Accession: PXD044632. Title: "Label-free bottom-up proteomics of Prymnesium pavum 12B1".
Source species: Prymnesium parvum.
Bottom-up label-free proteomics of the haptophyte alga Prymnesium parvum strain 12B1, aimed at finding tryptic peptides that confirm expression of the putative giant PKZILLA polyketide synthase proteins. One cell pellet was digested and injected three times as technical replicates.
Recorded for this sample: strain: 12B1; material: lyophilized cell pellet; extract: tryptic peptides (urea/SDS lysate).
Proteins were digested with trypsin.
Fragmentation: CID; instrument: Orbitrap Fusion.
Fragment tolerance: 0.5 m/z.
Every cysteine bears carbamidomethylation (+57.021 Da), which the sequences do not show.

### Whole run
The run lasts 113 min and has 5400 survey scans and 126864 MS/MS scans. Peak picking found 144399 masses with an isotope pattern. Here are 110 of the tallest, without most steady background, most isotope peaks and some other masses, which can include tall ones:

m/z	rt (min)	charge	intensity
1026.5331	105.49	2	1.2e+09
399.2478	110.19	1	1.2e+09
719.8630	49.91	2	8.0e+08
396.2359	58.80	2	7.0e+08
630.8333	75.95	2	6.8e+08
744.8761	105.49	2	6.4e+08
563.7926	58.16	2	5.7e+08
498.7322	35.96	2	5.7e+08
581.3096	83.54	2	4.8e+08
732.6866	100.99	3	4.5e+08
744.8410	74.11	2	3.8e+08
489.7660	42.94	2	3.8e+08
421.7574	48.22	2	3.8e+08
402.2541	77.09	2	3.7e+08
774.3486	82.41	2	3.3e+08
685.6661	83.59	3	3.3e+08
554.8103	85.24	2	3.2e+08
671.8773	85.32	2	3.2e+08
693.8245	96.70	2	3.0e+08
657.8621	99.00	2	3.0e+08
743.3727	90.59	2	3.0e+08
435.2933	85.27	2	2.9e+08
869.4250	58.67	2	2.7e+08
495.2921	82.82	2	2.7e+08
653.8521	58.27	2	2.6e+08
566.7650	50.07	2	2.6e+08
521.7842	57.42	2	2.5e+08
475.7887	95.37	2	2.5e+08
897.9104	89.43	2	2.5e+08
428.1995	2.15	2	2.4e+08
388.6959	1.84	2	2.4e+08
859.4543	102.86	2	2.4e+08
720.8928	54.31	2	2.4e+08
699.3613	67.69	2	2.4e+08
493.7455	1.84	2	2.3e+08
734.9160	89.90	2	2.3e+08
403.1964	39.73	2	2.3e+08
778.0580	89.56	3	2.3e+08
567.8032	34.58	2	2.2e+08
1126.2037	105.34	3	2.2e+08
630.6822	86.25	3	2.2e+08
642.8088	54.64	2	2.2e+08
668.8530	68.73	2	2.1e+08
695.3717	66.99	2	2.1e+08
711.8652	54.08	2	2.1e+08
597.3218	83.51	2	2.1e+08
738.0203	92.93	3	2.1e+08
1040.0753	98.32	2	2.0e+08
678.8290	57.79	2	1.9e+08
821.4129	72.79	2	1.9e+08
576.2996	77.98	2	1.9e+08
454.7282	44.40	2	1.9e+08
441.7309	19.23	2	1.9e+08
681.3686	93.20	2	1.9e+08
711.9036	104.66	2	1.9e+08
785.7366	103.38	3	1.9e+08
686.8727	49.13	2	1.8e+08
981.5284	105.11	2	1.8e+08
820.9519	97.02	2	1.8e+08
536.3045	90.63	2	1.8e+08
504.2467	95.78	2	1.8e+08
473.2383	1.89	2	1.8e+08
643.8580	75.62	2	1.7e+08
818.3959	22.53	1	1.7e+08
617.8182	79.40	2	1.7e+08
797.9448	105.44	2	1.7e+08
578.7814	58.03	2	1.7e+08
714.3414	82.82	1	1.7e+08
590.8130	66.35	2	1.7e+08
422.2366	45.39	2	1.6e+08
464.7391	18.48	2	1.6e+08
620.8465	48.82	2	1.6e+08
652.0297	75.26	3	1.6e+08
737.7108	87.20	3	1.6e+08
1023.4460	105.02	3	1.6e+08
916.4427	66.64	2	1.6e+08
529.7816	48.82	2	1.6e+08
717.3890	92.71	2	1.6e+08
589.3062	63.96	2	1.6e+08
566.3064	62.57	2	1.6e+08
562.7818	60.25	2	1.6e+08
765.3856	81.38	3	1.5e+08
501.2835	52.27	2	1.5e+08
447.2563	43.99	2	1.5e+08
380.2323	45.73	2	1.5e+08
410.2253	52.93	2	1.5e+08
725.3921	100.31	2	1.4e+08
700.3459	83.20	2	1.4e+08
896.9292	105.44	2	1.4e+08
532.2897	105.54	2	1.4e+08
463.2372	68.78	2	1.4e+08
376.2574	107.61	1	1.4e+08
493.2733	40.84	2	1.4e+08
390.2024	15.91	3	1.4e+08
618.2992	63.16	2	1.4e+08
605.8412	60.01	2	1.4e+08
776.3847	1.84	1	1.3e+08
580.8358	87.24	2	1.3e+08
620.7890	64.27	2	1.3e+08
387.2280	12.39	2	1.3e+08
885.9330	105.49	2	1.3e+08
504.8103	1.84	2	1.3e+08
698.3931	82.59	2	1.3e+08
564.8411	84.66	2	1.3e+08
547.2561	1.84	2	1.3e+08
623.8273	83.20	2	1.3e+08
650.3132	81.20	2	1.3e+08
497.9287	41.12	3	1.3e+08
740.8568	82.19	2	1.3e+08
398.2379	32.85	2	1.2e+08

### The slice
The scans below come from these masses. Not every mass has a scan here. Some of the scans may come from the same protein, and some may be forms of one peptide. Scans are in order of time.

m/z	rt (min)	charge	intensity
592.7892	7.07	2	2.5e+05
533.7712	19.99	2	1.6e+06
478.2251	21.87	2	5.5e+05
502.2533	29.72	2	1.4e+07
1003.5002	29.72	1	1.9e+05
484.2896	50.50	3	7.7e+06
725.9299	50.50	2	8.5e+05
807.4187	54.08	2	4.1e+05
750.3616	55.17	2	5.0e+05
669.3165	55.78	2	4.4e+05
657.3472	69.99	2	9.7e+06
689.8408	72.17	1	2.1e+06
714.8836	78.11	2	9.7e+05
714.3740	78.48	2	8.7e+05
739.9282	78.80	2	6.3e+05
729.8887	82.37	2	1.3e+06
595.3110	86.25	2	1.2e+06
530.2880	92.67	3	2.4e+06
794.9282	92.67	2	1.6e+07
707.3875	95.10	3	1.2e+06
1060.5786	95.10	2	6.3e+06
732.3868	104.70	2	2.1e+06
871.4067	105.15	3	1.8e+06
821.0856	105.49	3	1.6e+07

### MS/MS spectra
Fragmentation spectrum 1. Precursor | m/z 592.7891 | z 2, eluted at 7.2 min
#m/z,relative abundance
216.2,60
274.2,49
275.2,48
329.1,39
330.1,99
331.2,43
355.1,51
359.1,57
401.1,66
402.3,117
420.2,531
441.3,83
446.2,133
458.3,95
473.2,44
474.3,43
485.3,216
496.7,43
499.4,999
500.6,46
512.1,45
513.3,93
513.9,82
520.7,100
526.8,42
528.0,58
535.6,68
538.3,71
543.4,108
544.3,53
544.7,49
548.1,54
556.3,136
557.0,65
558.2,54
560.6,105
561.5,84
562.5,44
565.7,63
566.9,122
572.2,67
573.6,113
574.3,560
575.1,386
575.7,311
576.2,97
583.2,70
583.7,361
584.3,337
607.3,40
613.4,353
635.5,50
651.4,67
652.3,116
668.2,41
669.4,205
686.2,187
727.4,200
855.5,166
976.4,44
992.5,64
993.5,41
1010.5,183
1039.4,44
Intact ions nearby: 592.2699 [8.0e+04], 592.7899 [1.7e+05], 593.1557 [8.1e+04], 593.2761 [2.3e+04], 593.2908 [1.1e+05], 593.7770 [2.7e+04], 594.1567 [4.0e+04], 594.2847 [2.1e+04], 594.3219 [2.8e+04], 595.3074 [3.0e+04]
Assignment: GSANQNNPQVR (0.99)
Protein: Polycystin domain-containing protein (AB1Y20_013341, A0AB34IKE0)
Interpreted peaks: y2 274.2; y3 402.3; y4 499.4; y5 613.4; y6 727.4; y7 855.5; y8++ 485.3; y9++ 520.7; b3 216.2; b4 330.1; b5 458.3; b6 572.2; b7 686.2; b10 1010.5; b7-H2O 668.2; b7-NH3 669.4; b10-H2O 992.5; p-H2O++ 583.7

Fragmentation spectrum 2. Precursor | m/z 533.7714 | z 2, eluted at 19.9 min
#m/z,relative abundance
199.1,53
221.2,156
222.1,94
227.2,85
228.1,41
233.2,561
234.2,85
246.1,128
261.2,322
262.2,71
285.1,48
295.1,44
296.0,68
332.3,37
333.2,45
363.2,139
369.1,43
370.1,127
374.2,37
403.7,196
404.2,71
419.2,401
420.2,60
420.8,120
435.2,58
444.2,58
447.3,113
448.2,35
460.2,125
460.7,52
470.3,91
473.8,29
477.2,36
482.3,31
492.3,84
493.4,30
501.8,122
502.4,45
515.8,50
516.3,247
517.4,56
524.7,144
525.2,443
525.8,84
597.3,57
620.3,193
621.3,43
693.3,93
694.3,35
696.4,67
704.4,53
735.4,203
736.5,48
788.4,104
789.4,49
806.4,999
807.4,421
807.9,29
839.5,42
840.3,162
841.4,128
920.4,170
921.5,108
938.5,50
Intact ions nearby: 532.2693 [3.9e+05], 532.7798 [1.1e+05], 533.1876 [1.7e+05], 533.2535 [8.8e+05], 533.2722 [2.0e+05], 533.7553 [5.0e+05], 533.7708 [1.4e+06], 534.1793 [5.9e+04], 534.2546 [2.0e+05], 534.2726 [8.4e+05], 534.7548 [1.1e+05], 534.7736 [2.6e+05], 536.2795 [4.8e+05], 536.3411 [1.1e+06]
Assignment: FLADKETDK (0.99)
Protein: Dihydrolipoyl dehydrogenase (AB1Y20_007235, A0AB34ITY1)
Interpreted peaks: y2 262.2; y3 363.2; y4 492.3; y5 620.3; y6 735.4; y7 806.4; y8++ 460.2; b2 261.2; b3 332.3; b4 447.3; b6 704.4; b8 920.4; a2 233.2; a4 419.2; y7++ or b7++ 403.7; b7-NH3 or y7-H2O 788.4; p-H2O++ 525.2; b4 isotope 448.2; y4 isotope 493.4; y5 isotope 621.3; y6 isotope 736.5; y7 isotope 807.4; b8 isotope 921.5

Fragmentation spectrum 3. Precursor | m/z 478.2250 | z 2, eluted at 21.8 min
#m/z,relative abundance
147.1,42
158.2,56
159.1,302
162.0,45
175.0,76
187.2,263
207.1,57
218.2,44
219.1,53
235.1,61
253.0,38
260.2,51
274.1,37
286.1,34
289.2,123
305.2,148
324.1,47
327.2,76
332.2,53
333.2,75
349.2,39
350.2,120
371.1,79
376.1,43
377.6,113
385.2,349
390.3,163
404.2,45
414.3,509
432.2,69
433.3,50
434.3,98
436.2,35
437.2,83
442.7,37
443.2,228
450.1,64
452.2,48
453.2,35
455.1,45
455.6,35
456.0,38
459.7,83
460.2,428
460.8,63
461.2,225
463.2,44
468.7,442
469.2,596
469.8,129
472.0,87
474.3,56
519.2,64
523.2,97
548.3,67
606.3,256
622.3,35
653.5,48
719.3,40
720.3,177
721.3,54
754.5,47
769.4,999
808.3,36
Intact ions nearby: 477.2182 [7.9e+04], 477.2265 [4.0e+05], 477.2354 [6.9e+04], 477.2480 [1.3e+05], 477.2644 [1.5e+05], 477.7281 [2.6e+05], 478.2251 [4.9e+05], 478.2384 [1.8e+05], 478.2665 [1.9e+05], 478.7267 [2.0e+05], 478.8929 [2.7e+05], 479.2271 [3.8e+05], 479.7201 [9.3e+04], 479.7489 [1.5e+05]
Assignment: SVYSETGGR (0.99)
Protein: Polycystin domain-containing protein (AB1Y20_013341, A0AB34IKE0)
Interpreted peaks: y3 289.2; y4 390.3; y5++ 260.2; y6 606.3; y7 769.4; y7++ 385.2; b2 187.2; b3 350.2; b4 437.2; y1-NH3 158.2; b3-H2O 332.2; b5-H2O 548.3; a2 159.1; p-H2O++ 469.2

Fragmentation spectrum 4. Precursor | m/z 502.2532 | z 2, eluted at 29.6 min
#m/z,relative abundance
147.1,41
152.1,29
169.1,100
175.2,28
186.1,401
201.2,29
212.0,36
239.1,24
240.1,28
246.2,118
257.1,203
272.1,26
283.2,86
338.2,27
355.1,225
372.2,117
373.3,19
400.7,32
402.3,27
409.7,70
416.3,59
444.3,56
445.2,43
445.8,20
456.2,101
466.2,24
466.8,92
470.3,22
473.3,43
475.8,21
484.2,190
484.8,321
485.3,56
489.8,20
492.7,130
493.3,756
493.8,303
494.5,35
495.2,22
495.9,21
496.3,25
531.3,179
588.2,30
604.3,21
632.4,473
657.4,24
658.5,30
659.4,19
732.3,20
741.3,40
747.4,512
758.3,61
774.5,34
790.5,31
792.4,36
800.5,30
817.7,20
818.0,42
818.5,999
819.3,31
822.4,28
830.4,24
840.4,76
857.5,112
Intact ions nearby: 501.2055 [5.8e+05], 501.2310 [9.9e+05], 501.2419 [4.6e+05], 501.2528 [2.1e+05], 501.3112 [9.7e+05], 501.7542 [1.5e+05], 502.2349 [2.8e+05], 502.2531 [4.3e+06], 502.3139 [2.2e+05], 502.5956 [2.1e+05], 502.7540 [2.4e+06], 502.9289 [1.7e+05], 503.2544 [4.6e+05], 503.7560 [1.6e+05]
Assignment: ANADTDGLVK (0.99)
Protein: Dihydrolipoyl dehydrogenase (AB1Y20_007235, A0AB34ITY1)
Interpreted peaks: y1 147.1; y2 246.2; y4 416.3; y5 531.3; y6 632.4; y7 747.4; y8 818.5; y8++ 409.7; y9++ 466.8; b2 186.1; b3 257.1; b4 372.2; b5 473.3; b6 588.2; b8 758.3; b9 857.5; y8-H2O 800.5; b2-NH3 169.1; b3-H2O 239.1; b3-NH3 240.1; b4-NH3 355.1; b5-NH3 456.2; b8-NH3 741.3; b9-NH3 840.4; p-H2O++ 493.3; b4 isotope 373.3; y8 isotope 819.3

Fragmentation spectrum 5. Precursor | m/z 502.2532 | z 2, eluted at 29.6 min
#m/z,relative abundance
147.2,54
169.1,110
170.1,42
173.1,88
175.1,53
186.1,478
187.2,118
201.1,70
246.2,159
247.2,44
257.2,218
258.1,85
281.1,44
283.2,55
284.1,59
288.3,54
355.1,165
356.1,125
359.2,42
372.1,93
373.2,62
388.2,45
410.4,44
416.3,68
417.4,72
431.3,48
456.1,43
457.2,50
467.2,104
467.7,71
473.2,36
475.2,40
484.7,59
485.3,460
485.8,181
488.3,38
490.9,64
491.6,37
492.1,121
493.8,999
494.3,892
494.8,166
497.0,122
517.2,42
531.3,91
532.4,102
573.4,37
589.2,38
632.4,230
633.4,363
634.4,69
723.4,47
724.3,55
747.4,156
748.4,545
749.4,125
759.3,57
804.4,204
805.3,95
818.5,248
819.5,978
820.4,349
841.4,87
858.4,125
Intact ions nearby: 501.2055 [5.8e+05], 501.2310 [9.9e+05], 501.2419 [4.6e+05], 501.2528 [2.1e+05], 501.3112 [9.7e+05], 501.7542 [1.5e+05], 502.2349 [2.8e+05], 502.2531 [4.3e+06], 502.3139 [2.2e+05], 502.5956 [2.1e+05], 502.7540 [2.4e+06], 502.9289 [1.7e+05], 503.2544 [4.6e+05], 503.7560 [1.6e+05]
Same precursor as scan 4 and at about the same time. The peaks in common include scan 4's y1, y2, y4, y5, y6, y7, y8 and y9++.
Assignment: ANADTDGLVK (0.99)
Protein: Dihydrolipoyl dehydrogenase (AB1Y20_007235, A0AB34ITY1)
Interpreted peaks: y1 147.2; y2 246.2; y3 359.2; y4 416.3; y5 531.3; y6 632.4; y7 747.4; y8 818.5; y9++ 467.2; b2 186.1; b3 257.2; b4 372.1; b5 473.2; b2-NH3 169.1; b4-NH3 355.1; b5-NH3 456.1

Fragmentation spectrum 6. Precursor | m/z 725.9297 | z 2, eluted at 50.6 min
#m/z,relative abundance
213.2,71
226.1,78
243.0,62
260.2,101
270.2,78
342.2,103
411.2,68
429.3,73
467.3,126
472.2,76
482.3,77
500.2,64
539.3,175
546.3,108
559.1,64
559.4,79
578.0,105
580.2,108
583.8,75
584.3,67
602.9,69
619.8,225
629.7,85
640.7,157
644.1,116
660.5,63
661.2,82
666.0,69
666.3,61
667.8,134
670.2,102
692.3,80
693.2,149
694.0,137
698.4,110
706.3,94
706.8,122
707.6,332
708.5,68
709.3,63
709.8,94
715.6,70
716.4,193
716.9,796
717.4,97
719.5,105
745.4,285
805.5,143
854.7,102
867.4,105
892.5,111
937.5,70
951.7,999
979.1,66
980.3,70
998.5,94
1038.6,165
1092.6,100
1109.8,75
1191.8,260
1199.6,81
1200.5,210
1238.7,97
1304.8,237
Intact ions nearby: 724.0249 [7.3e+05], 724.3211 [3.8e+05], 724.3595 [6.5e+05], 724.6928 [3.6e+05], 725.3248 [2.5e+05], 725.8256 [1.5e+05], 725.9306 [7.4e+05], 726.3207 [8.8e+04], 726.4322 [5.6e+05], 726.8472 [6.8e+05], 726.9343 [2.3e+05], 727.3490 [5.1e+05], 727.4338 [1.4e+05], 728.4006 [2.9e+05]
Assignment: VLEASPKPGGGVVLK (0.99)
Protein: Dihydrolipoyl dehydrogenase (AB1Y20_007235, A0AB34ITY1)
Interpreted peaks: y2 260.2; y7 629.7; y9 854.7; y10 951.7; y11 1038.6; y12 1109.8; y13 1238.7; y13++ 619.8; b2 213.2; b3 342.2; b5 500.2; b12 1092.6; b13 1191.8; b14 1304.8; b5-H2O 482.3; b7-H2O 707.6; b8-NH3 805.5; a5 472.2; p-H2O++ 716.9

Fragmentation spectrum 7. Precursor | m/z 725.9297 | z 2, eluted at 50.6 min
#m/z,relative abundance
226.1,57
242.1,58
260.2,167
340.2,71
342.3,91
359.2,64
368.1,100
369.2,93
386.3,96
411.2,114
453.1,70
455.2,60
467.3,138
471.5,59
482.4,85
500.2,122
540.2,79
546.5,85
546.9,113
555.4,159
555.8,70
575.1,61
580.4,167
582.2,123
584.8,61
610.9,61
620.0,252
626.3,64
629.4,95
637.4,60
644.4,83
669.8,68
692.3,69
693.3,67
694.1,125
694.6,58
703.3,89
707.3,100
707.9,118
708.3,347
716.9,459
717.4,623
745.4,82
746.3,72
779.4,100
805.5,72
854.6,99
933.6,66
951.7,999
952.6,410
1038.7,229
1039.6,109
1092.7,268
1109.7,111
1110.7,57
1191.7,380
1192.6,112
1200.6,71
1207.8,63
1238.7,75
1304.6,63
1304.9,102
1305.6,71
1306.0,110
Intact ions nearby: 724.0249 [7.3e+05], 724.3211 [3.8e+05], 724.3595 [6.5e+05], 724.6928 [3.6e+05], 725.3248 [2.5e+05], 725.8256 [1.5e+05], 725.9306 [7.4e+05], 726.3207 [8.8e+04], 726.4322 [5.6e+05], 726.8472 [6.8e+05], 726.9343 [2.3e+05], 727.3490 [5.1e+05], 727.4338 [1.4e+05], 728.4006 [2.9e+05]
Same precursor as scan 6 and at about the same time. Shared peaks include scan 6's y2, y7, y9, y10, y11, y12, y13 and y13++.
Assignment: VLEASPKPGGGVVLK (0.99)
Protein: Dihydrolipoyl dehydrogenase (AB1Y20_007235, A0AB34ITY1)
Interpreted peaks: y2 260.2; y3 359.2; y7 629.4; y9 854.6; y10 951.7; y11 1038.7; y12 1109.7; y13 1238.7; y13++ 620.0; b3 342.3; b5 500.2; b13 1191.7; b14 1304.9; y10-H2O 933.6; y13-H2O++ 610.9; b5-H2O 482.4; b6-NH3 580.4; b8-NH3 805.5; y6-NH3 or y12++ 555.4; b12 or y12-NH3 1092.7; p-H2O++ 717.4; y10 isotope 952.6; y11 isotope 1039.6; y12 isotope 1110.7; b13 isotope 1192.6

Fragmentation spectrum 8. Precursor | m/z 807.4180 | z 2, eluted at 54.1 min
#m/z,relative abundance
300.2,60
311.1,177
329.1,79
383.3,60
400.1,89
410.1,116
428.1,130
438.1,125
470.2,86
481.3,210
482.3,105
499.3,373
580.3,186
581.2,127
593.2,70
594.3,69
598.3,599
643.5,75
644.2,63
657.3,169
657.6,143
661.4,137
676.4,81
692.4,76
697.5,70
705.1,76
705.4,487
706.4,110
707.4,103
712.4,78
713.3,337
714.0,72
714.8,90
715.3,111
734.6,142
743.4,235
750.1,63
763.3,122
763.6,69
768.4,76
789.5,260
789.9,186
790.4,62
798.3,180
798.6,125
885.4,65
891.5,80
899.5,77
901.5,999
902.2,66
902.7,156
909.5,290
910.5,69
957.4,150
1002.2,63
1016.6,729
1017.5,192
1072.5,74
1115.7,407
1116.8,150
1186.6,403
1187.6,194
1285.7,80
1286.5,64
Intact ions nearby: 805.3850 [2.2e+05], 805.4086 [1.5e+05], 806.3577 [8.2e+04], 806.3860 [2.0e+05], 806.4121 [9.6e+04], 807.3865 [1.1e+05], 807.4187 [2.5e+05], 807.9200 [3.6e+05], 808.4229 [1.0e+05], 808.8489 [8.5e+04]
Assignment: EAQVAVDPVPTTTASK (0.90)
Protein: Polycystin domain-containing protein (AB1Y20_013341, A0AB34IKE0)
Interpreted peaks: y7 705.4; y9 901.5; y10 1016.6; y11 1115.7; y12 1186.6; y13 1285.7; y13++ 643.5; b3 329.1; b5 499.3; b6 598.3; b7 713.3; b9 909.5; b3-H2O 311.1; b5-H2O 481.3; b6-H2O 580.3; b9-H2O 891.5; p-H2O++ 798.6; y7 isotope 706.4; b9 isotope 910.5; y10 isotope 1017.5; y11 isotope 1116.8; y12 isotope 1187.6; y13 isotope 1286.5

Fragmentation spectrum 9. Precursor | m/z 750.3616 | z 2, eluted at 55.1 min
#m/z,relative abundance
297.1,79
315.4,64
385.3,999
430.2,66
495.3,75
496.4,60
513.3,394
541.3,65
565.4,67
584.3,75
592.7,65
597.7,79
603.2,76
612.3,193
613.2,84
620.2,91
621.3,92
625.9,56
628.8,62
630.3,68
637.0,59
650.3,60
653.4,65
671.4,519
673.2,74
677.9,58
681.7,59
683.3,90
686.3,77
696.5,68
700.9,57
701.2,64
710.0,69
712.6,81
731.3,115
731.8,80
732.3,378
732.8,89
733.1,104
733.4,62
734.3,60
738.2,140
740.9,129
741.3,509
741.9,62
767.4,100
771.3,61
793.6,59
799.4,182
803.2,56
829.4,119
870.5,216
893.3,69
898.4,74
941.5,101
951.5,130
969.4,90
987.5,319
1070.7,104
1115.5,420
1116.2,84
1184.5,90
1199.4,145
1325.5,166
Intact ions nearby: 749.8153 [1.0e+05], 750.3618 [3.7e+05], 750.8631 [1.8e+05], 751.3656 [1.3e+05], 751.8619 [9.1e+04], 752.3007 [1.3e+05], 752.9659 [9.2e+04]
Assignment: EWNEAAQSAQPIR (0.99)
Protein: RCC1-like domain-containing protein (AB1Y20_021842, A0AB34JNM3)
Interpreted peaks: y3 385.3; y4 513.3; y6 671.4; y7 799.4; y8 870.5; y9 941.5; y10 1070.7; b3 430.2; b5 630.3; b6 701.2; b7 829.4; b9 987.5; b10 1115.5; b12 1325.5; y4-H2O 495.3; y6-H2O 653.4; b4-H2O 541.3; b5-H2O 612.3; b6-H2O 683.3; b8-H2O 898.4; b9-H2O 969.4; y11 or a11 1184.5; p-H2O++ 741.3

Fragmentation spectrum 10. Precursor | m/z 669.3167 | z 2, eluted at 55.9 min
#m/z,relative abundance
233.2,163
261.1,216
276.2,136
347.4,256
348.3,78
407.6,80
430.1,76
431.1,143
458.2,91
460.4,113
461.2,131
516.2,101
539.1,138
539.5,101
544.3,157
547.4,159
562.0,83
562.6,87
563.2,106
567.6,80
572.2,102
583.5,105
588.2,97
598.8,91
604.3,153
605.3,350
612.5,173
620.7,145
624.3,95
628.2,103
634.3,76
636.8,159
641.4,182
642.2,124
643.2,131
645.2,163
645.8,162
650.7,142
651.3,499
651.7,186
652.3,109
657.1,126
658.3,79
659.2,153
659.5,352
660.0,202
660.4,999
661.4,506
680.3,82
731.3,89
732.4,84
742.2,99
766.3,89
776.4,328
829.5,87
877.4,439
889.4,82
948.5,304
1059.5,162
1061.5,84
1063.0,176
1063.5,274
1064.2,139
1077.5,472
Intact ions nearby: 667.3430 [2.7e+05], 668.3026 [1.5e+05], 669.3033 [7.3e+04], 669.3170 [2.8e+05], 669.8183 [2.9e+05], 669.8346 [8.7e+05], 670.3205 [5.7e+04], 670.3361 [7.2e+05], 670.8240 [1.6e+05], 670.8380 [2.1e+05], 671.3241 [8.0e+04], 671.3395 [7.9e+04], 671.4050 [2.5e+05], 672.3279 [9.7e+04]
Assignment: IFEATDGGDGSIR (0.99)
Protein: Nucleotide-diphospho-sugar transferase domain-containing protein (AB1Y20_009881, A0AB34K5P5)
Interpreted peaks: y5 547.4; y6 604.3; y7 661.4; y8 776.4; y9 877.4; y10 948.5; y11 1077.5; y11++ 539.5; b2 261.1; b4 461.2; y9-H2O++ 430.1; y11-H2O 1059.5; b5-H2O 544.3; a2 233.2; p-H2O++ 660.4

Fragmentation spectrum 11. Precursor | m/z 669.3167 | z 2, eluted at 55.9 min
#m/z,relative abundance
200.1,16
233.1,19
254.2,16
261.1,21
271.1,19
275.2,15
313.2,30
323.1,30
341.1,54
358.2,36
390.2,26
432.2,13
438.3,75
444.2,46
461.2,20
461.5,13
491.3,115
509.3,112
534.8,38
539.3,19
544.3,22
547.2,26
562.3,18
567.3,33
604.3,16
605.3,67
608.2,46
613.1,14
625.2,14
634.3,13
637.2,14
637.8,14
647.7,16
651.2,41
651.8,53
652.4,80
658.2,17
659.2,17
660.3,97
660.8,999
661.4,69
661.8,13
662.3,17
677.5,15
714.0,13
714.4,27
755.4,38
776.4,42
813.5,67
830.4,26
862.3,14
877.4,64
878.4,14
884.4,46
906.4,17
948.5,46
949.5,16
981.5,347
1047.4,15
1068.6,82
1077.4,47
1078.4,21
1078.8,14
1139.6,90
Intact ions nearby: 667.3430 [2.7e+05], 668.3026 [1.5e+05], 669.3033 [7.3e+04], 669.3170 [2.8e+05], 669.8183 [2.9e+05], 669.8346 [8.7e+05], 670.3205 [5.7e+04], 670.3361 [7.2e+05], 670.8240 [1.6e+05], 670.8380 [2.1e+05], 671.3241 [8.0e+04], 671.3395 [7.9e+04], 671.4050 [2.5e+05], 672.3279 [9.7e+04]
The same precursor as scan 10 and at about the same time. Recurring here: scan 10's b2, b4, y5, y8, y9, y10 and y11.
Assignment: IFEATDGGDGSIR (0.99)
Protein: Nucleotide-diphospho-sugar transferase domain-containing protein (AB1Y20_009881, A0AB34K5P5)
Interpreted peaks: y5 547.2; y8 776.4; y9 877.4; y10 948.5; y11 1077.4; b2 261.1; b3 390.2; b4 461.2; b9 906.4; y3-NH3 358.2; b4-NH3 444.2; b5-H2O 544.3; p-H2O++ 660.3; y10 isotope 949.5; y11 isotope 1078.4

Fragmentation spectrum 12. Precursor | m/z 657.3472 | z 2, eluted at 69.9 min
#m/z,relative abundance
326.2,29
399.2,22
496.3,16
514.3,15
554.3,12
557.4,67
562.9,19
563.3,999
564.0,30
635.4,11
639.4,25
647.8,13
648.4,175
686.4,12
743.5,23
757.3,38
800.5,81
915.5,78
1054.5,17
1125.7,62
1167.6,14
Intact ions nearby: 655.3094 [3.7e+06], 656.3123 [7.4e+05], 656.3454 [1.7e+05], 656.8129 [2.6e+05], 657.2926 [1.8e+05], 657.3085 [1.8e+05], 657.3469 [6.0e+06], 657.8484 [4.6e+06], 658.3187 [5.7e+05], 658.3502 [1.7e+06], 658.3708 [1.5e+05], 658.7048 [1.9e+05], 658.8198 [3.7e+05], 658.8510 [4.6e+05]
Assignment: STPIDGGEPSILK (0.99)
Protein: Dihydrolipoyl dehydrogenase (AB1Y20_007235, A0AB34ITY1)
Interpreted peaks: y5 557.4; y6 686.4; y7 743.5; y8 800.5; y9 915.5; y11 1125.7; y11++ 563.3; b4 399.2; b5 514.3; b8 757.3; b11 1054.5; b12 1167.6; b5-H2O 496.3; p-H2O++ 648.4

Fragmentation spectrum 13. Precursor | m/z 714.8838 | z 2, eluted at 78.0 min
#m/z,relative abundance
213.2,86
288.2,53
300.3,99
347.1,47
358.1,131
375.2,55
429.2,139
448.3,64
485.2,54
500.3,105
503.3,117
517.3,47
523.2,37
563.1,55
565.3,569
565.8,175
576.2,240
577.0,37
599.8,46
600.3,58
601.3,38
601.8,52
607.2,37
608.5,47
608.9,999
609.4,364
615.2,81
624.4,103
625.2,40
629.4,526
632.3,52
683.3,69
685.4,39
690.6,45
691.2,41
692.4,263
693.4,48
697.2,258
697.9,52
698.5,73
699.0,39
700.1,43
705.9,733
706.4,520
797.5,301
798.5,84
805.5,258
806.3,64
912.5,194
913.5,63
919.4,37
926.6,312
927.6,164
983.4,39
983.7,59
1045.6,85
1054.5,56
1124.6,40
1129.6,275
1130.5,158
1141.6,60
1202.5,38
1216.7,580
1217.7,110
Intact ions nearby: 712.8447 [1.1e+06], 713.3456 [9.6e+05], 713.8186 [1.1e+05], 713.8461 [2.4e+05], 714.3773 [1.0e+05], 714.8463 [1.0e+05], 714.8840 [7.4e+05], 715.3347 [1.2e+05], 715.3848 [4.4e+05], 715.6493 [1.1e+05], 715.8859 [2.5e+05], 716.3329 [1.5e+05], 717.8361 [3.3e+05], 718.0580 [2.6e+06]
Assignment: LVSPNLIEDTATR (0.99)
Protein: Polycystin domain-containing protein (AB1Y20_013341, A0AB34IKE0)
Interpreted peaks: y3 347.1; y4 448.3; y6 692.4; y7 805.5; y10 1129.6; y10++ 565.3; y11 1216.7; y11++ 608.9; b2 213.2; b3 300.3; b6 624.4; p-H2O++ 705.9; b6 isotope 625.2; y6 isotope 693.4; y7 isotope 806.3; y10 isotope 1130.5; y11 isotope 1217.7

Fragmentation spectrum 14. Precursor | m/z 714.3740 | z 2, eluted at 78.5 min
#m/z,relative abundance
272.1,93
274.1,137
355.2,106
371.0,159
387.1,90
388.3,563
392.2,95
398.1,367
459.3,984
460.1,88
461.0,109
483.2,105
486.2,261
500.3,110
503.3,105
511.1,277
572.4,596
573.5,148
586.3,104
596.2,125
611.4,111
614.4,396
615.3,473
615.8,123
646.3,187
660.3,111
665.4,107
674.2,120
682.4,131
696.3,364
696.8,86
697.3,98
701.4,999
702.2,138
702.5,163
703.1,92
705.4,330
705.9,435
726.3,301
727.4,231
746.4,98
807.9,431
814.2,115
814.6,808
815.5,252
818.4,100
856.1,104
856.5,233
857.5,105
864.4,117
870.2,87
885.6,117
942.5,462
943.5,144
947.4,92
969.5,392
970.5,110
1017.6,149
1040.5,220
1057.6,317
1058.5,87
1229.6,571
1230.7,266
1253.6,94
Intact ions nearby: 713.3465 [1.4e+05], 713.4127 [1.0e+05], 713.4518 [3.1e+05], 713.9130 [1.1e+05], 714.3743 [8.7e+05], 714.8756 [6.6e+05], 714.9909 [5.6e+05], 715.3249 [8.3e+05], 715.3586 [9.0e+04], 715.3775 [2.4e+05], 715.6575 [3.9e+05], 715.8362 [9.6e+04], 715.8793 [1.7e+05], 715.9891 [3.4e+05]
Assignment: VVGDDGALEIANVR (0.99)
Protein: Polycystin domain-containing protein (AB1Y20_013341, A0AB34IKE0)
Interpreted peaks: y2 274.1; y3 388.3; y4 459.3; y5 572.4; y6 701.4; y7 814.6; y8 885.6; y9 942.5; y10 1057.6; y12 1229.6; y12++ 615.3; b5 486.2; b7 614.4; b9 856.5; b10 969.5; b11 1040.5; b13 1253.6; b7-H2O 596.2; a7 586.3; p-H2O++ 705.4; y5 isotope 573.5; y6 isotope 702.2; y7 isotope 815.5; b9 isotope 857.5; y9 isotope 943.5; b10 isotope 970.5; y10 isotope 1058.5; y12 isotope 1230.7

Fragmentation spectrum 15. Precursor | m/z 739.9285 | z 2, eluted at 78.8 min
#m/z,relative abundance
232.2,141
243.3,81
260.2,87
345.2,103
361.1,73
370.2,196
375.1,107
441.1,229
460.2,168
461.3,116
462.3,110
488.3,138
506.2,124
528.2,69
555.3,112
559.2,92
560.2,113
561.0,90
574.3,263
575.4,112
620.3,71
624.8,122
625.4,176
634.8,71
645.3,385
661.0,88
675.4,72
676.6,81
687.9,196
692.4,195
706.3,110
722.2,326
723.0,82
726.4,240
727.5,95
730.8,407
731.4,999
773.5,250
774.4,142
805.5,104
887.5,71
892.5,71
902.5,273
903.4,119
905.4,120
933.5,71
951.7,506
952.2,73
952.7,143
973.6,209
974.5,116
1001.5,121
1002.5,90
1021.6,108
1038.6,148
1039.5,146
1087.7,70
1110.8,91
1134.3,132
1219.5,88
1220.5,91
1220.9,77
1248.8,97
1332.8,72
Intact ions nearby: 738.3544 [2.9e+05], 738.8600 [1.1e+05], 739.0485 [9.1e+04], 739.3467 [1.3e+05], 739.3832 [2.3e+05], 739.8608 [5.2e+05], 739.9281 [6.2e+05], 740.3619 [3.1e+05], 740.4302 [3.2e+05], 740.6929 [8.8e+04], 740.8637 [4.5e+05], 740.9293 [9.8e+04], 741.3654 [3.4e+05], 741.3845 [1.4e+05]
Against scan 6, this peptide measures about 28.00 Da heavier. Recurring here: scan 6's y2, y10, y11 and y13++. Moved by the same mass: scan 6's b3 to 370.2, b5 to 528.2, b13 to 1219.5, b14 to 1332.8.
Assignment: (fo)-VLEASPKPGGGVVLK (0.85) or another sequence or form (0.15)
Protein: Dihydrolipoyl dehydrogenase (AB1Y20_007235, A0AB34ITY1)
Interpreted peaks: y2 260.2; y8 726.4; y10 951.7; y11 1038.6; y13++ 620.3; y14++ 676.6; b3 370.2; b4 441.1; b5 528.2; b6 625.4; b11 1021.6; b13 1219.5; b14 1332.8; y10-H2O 933.5; y13-H2O 1220.9; y6-NH3 or y12++ 555.3; p-H2O++ 731.4; y8 isotope 727.5

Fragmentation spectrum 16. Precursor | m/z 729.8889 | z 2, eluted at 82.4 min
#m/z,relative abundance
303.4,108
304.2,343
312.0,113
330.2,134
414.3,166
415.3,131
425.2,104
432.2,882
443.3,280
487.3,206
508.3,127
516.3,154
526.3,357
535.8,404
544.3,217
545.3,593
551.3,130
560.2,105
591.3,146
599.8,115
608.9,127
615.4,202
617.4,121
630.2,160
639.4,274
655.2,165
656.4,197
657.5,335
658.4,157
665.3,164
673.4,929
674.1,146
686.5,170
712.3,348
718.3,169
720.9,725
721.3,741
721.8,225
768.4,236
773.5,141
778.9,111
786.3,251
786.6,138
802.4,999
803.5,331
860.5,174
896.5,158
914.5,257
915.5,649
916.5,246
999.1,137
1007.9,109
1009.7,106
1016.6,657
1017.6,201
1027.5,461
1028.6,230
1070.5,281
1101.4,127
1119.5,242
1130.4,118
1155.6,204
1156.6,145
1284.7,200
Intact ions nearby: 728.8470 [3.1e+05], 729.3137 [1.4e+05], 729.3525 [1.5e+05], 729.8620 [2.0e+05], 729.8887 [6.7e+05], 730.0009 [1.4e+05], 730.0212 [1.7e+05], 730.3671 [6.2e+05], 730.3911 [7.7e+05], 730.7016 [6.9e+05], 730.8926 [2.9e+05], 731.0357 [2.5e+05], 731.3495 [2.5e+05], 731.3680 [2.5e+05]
Assignment: ISELTLEQLQER (0.99)
Protein: Polycystin domain-containing protein (AB1Y20_013341, A0AB34IKE0)
Interpreted peaks: y2 304.2; y3 432.2; y4 545.3; y5 673.4; y6 802.4; y7 915.5; y8 1016.6; b3 330.2; b4 443.3; b5 544.3; b6 657.5; b7 786.3; b8 914.5; b9 1027.5; b10 1155.6; b11 1284.7; y5-NH3 656.4; b4-H2O 425.2; b5-H2O 526.3; b6-H2O 639.4; b7-H2O 768.4; b8-H2O 896.5; a5 516.3; p-H2O++ 721.3; b6 isotope 658.4; y6 isotope 803.5; y7 isotope 916.5; y8 isotope 1017.6; b9 isotope 1028.6; b10 isotope 1156.6

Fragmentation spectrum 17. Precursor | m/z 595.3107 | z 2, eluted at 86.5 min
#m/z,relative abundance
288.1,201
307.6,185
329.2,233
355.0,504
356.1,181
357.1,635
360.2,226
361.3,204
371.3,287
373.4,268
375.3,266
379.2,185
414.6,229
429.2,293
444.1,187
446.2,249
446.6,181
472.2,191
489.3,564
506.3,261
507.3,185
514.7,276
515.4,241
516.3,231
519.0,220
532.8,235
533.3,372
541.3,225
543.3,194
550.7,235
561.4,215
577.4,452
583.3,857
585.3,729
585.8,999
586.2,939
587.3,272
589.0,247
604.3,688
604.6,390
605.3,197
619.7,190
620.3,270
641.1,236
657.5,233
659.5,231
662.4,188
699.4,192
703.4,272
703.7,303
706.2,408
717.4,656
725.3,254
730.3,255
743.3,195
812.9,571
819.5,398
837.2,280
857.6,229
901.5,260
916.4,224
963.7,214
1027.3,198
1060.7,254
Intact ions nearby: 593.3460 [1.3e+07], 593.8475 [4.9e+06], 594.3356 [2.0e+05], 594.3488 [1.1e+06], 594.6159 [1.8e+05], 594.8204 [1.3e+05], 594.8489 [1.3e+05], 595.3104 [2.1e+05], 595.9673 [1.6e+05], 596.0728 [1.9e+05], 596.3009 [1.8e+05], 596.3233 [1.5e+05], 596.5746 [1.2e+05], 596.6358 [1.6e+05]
Assignment: SADPAFLDVVR (0.25) or another sequence or form (0.75)
Protein: Cation efflux protein transmembrane domain-containing protein (AB1Y20_011695, A0AB34IIX2), if the peptide is right
Interpreted peaks: y3 373.4; y7 819.5; b4 371.3; b9 or y8 916.4; p-H2O++ 586.2

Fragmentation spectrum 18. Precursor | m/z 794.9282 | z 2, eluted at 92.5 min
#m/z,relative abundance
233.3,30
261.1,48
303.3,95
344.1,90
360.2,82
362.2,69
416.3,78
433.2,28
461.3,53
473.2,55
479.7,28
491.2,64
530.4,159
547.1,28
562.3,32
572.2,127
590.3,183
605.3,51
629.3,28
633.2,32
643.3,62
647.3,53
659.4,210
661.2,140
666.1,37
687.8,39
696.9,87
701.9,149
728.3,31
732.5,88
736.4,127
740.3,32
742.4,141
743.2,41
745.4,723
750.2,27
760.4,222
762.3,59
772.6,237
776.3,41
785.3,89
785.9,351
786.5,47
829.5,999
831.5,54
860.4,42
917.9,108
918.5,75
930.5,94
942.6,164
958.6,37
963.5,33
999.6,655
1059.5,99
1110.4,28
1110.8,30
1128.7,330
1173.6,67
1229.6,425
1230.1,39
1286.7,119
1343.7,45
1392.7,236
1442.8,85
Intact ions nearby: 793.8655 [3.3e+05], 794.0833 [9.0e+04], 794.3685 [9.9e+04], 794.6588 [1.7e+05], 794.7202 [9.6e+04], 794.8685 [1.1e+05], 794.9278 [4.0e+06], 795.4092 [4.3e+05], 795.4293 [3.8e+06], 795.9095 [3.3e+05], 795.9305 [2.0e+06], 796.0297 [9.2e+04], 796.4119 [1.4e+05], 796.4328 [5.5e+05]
Assignment: VPYTEGLGLENIGVK (0.99)
Protein: Dihydrolipoyl dehydrogenase (AB1Y20_007235, A0AB34ITY1)
Interpreted peaks: y3 303.3; y4 416.3; y5 530.4; y6 659.4; y7 772.6; y8 829.5; y9 942.6; y10 999.6; y11 1128.7; y12 1229.6; y13 1392.7; y13++ 696.9; y14++ 745.4; b3 360.2; b4 461.3; b5 590.3; b6 647.3; b7 760.4; b9 930.5; b10 1059.5; b11 1173.6; b12 1286.7; b13 1343.7; b14 1442.8; y14-H2O++ 736.4; b5-H2O 572.2; b6-H2O 629.3; b7-H2O 742.4; a5 562.3; p-H2O++ 785.9

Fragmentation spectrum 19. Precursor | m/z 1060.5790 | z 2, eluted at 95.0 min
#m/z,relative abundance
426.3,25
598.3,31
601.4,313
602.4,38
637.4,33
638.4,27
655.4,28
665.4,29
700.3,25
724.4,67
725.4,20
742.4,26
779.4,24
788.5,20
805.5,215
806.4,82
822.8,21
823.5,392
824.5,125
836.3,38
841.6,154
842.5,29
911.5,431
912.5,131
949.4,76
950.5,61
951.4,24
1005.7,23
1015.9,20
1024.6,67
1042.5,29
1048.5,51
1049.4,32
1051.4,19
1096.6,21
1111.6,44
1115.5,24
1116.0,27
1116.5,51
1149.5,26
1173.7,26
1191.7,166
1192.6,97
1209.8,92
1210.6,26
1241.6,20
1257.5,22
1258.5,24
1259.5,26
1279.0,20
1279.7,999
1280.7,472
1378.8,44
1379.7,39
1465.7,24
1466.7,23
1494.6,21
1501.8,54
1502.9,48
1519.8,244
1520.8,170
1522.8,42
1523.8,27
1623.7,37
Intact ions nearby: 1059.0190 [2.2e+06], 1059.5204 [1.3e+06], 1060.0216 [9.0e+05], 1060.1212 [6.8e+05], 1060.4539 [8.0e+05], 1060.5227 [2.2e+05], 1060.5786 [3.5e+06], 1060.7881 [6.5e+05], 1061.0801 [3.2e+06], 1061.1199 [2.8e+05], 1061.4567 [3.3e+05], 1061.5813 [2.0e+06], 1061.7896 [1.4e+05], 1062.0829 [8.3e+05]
Assignment: NIVVATGSVPASLPNVPIDEK (0.99)
Protein: Dihydrolipoyl dehydrogenase (AB1Y20_007235, A0AB34ITY1)
Interpreted peaks: y5 601.4; y6 700.3; y8 911.5; y9 1024.6; y10 1111.6; y12 1279.7; y13 1378.8; y14 1465.7; y15 1522.8; b4 426.3; b6 598.3; b7 655.4; b8 742.4; b9 841.6; b12 1096.6; b13 1209.8; b16 1519.8; b7-H2O 637.4; b9-H2O 823.5; b13-H2O 1191.7; b16-H2O 1501.8; y5 isotope 602.4; b9 isotope 842.5; y8 isotope 912.5; b13-H2O isotope 1192.6; b13 isotope 1210.6; y12 isotope 1280.7; y13 isotope 1379.7; y14 isotope 1466.7; b16 isotope 1520.8; y15 isotope 1523.8

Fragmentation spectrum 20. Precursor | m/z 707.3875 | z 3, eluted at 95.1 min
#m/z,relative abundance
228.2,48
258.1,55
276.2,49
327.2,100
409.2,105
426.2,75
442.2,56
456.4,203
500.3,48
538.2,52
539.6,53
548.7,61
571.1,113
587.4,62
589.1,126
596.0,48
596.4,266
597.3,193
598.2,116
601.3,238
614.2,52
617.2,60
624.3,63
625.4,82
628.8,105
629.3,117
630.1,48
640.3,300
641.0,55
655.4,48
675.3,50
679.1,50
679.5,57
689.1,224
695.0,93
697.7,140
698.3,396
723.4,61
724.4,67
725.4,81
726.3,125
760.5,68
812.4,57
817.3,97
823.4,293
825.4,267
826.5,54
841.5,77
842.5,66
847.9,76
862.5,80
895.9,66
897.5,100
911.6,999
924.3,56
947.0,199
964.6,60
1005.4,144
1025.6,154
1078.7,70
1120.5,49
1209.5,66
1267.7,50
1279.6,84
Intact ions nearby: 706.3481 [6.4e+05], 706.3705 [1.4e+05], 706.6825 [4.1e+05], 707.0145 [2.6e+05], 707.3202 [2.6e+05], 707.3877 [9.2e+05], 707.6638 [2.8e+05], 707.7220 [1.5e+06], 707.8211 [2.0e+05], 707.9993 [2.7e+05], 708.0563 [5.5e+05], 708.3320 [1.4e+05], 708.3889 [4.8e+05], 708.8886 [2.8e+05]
Same neutral mass as scan 19, at another charge and at about the same time. The peaks in common include that scan's b4, b7, b9, b13, y5, y8 and y12.
Assignment: NIVVATGSVPASLPNVPIDEK (0.99)
Protein: Dihydrolipoyl dehydrogenase (AB1Y20_007235, A0AB34ITY1)
Interpreted peaks: y2 276.2; y5 601.3; y8 911.6; y8++ 456.4; y12 1279.6; y12++ 640.3; y16++ 812.4; y17++ 847.9; y18++ 897.5; y19++ 947.0; b2 228.2; b3 327.2; b4 426.2; b7 655.4; b9 841.5; b13 1209.5; b16++ 760.5; y2-H2O 258.1; b4-NH3 409.2; b8-NH3 725.4; b9-H2O 823.4; b12-H2O 1078.7; b13-H2O++ 596.4

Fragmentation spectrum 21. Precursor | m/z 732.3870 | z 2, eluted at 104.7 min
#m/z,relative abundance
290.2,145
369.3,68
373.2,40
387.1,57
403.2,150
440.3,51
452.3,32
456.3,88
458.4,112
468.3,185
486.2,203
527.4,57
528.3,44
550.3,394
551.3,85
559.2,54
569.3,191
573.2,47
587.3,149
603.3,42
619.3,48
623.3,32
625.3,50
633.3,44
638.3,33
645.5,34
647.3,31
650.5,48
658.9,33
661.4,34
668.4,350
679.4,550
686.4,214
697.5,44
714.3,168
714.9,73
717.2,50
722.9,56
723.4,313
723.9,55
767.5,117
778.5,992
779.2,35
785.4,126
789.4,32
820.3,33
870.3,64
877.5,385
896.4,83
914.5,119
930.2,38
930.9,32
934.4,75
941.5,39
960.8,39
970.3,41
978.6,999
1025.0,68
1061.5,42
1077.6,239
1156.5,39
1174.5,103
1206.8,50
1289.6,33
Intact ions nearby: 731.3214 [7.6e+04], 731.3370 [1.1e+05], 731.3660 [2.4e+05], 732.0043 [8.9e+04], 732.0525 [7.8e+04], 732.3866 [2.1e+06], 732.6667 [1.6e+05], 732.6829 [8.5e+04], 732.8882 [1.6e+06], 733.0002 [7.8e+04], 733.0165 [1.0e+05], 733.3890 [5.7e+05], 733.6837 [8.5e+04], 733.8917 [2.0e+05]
Assignment: LGSEVTVVEFLDR (0.99)
Protein: Dihydrolipoyl dehydrogenase (AB1Y20_007235, A0AB34ITY1)
Interpreted peaks: y2 290.2; y3 403.2; y4 550.3; y5 679.4; y6 778.5; y7 877.5; y8 978.6; y9 1077.6; y11++ 647.3; b4 387.1; b5 486.2; b6 587.3; b7 686.4; b8 785.4; b9 914.5; b10 1061.5; b11 1174.5; b12 1289.6; y5-H2O 661.4; b4-H2O 369.3; b5-H2O 468.3; b6-H2O 569.3; b7-H2O 668.4; b8-H2O 767.5; b9-H2O 896.4; a5 458.4; p-H2O++ 723.4; y4 isotope 551.3

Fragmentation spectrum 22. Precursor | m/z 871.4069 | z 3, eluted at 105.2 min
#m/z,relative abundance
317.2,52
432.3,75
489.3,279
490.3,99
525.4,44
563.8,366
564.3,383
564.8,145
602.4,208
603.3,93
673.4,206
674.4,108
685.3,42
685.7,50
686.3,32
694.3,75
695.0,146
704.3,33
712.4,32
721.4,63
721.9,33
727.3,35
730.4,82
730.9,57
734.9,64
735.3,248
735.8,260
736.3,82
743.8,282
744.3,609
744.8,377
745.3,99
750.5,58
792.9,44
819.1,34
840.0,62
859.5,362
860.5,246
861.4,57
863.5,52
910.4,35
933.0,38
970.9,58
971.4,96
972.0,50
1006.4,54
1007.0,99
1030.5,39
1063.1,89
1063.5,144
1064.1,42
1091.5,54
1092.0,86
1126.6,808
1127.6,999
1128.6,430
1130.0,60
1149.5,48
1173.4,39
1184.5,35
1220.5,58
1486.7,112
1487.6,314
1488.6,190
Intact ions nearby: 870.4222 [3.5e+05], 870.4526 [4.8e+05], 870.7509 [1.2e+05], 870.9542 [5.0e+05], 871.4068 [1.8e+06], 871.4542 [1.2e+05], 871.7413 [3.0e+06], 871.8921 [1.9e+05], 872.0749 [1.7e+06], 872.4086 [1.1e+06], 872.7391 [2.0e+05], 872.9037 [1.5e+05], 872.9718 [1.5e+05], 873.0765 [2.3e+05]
Assignment: GM(ox)VETDEHWATNVPGIWAIGDAAR (0.90)
Protein: Dihydrolipoyl dehydrogenase (AB1Y20_007235, A0AB34ITY1)
Interpreted peaks: y3 317.2; y4 432.3; y5 489.3; y6 602.4; y7 673.4; y8 859.5; y11 1126.6; y11++ 563.8; b12++ 694.3; b13 1486.7; b13++ 743.8; b13-H2O++ 734.9; y5 isotope 490.3; y6 isotope 603.3; y7 isotope 674.4; y8 isotope 860.5

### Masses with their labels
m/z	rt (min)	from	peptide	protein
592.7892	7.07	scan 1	GSANQNNPQVR	Polycystin domain-containing protein (A0AB34IKE0)
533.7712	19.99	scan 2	FLADKETDK	Dihydrolipoyl dehydrogenase (A0AB34ITY1)
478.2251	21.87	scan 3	SVYSETGGR	Polycystin domain-containing protein (A0AB34IKE0)
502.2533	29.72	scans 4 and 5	ANADTDGLVK	Dihydrolipoyl dehydrogenase (A0AB34ITY1)
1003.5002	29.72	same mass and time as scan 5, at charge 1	ANADTDGLVK	Dihydrolipoyl dehydrogenase (A0AB34ITY1)
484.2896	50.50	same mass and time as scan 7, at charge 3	VLEASPKPGGGVVLK	Dihydrolipoyl dehydrogenase (A0AB34ITY1)
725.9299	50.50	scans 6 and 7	VLEASPKPGGGVVLK	Dihydrolipoyl dehydrogenase (A0AB34ITY1)
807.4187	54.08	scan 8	EAQVAVDPVPTTTASK	Polycystin domain-containing protein (A0AB34IKE0)
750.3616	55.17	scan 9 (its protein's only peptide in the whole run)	EWNEAAQSAQPIR	RCC1-like domain-containing protein (A0AB34JNM3) (rests on one peptide)
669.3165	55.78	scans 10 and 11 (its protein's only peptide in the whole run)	IFEATDGGDGSIR	Nucleotide-diphospho-sugar transferase domain-containing protein (A0AB34K5P5) (rests on one peptide)
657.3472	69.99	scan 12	STPIDGGEPSILK	Dihydrolipoyl dehydrogenase (A0AB34ITY1)
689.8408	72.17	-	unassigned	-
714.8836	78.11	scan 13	LVSPNLIEDTATR	Polycystin domain-containing protein (A0AB34IKE0)
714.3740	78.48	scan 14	VVGDDGALEIANVR	Polycystin domain-containing protein (A0AB34IKE0)
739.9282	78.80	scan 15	(fo)-VLEASPKPGGGVVLK	Dihydrolipoyl dehydrogenase (A0AB34ITY1)
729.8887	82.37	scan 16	ISELTLEQLQER	Polycystin domain-containing protein (A0AB34IKE0)
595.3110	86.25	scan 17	SADPAFLDVVR (only a guess)	Cation efflux protein transmembrane domain-containing protein (A0AB34IIX2), if the peptide is right
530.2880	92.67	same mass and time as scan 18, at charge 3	VPYTEGLGLENIGVK	Dihydrolipoyl dehydrogenase (A0AB34ITY1)
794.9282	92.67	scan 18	VPYTEGLGLENIGVK	Dihydrolipoyl dehydrogenase (A0AB34ITY1)
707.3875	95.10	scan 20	NIVVATGSVPASLPNVPIDEK	Dihydrolipoyl dehydrogenase (A0AB34ITY1)
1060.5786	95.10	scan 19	NIVVATGSVPASLPNVPIDEK	Dihydrolipoyl dehydrogenase (A0AB34ITY1)
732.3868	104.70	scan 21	LGSEVTVVEFLDR	Dihydrolipoyl dehydrogenase (A0AB34ITY1)
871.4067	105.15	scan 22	GM(ox)VETDEHWATNVPGIWAIGDAAR	Dihydrolipoyl dehydrogenase (A0AB34ITY1)
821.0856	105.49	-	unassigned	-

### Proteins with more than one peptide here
- Scans 1, 3, 8, 13, 14 and 16: 6 peptides of Polycystin domain-containing protein (AB1Y20_013341, A0AB34IKE0). These scans cover residues 413-423, 627-640, 644-655, 854-862, 873-885 and 1511-1526 of its 1542 residues.
- Scans 2, 4, 5, 6, 7, 12, 15, 18, 19, 20, 21 and 22: 8 peptides of Dihydrolipoyl dehydrogenase (AB1Y20_007235, A0AB34ITY1). These scans cover residues 163-175, 178-198, 235-247, 277-291, 315-329, 334-357 and 430-448 of its 507 residues.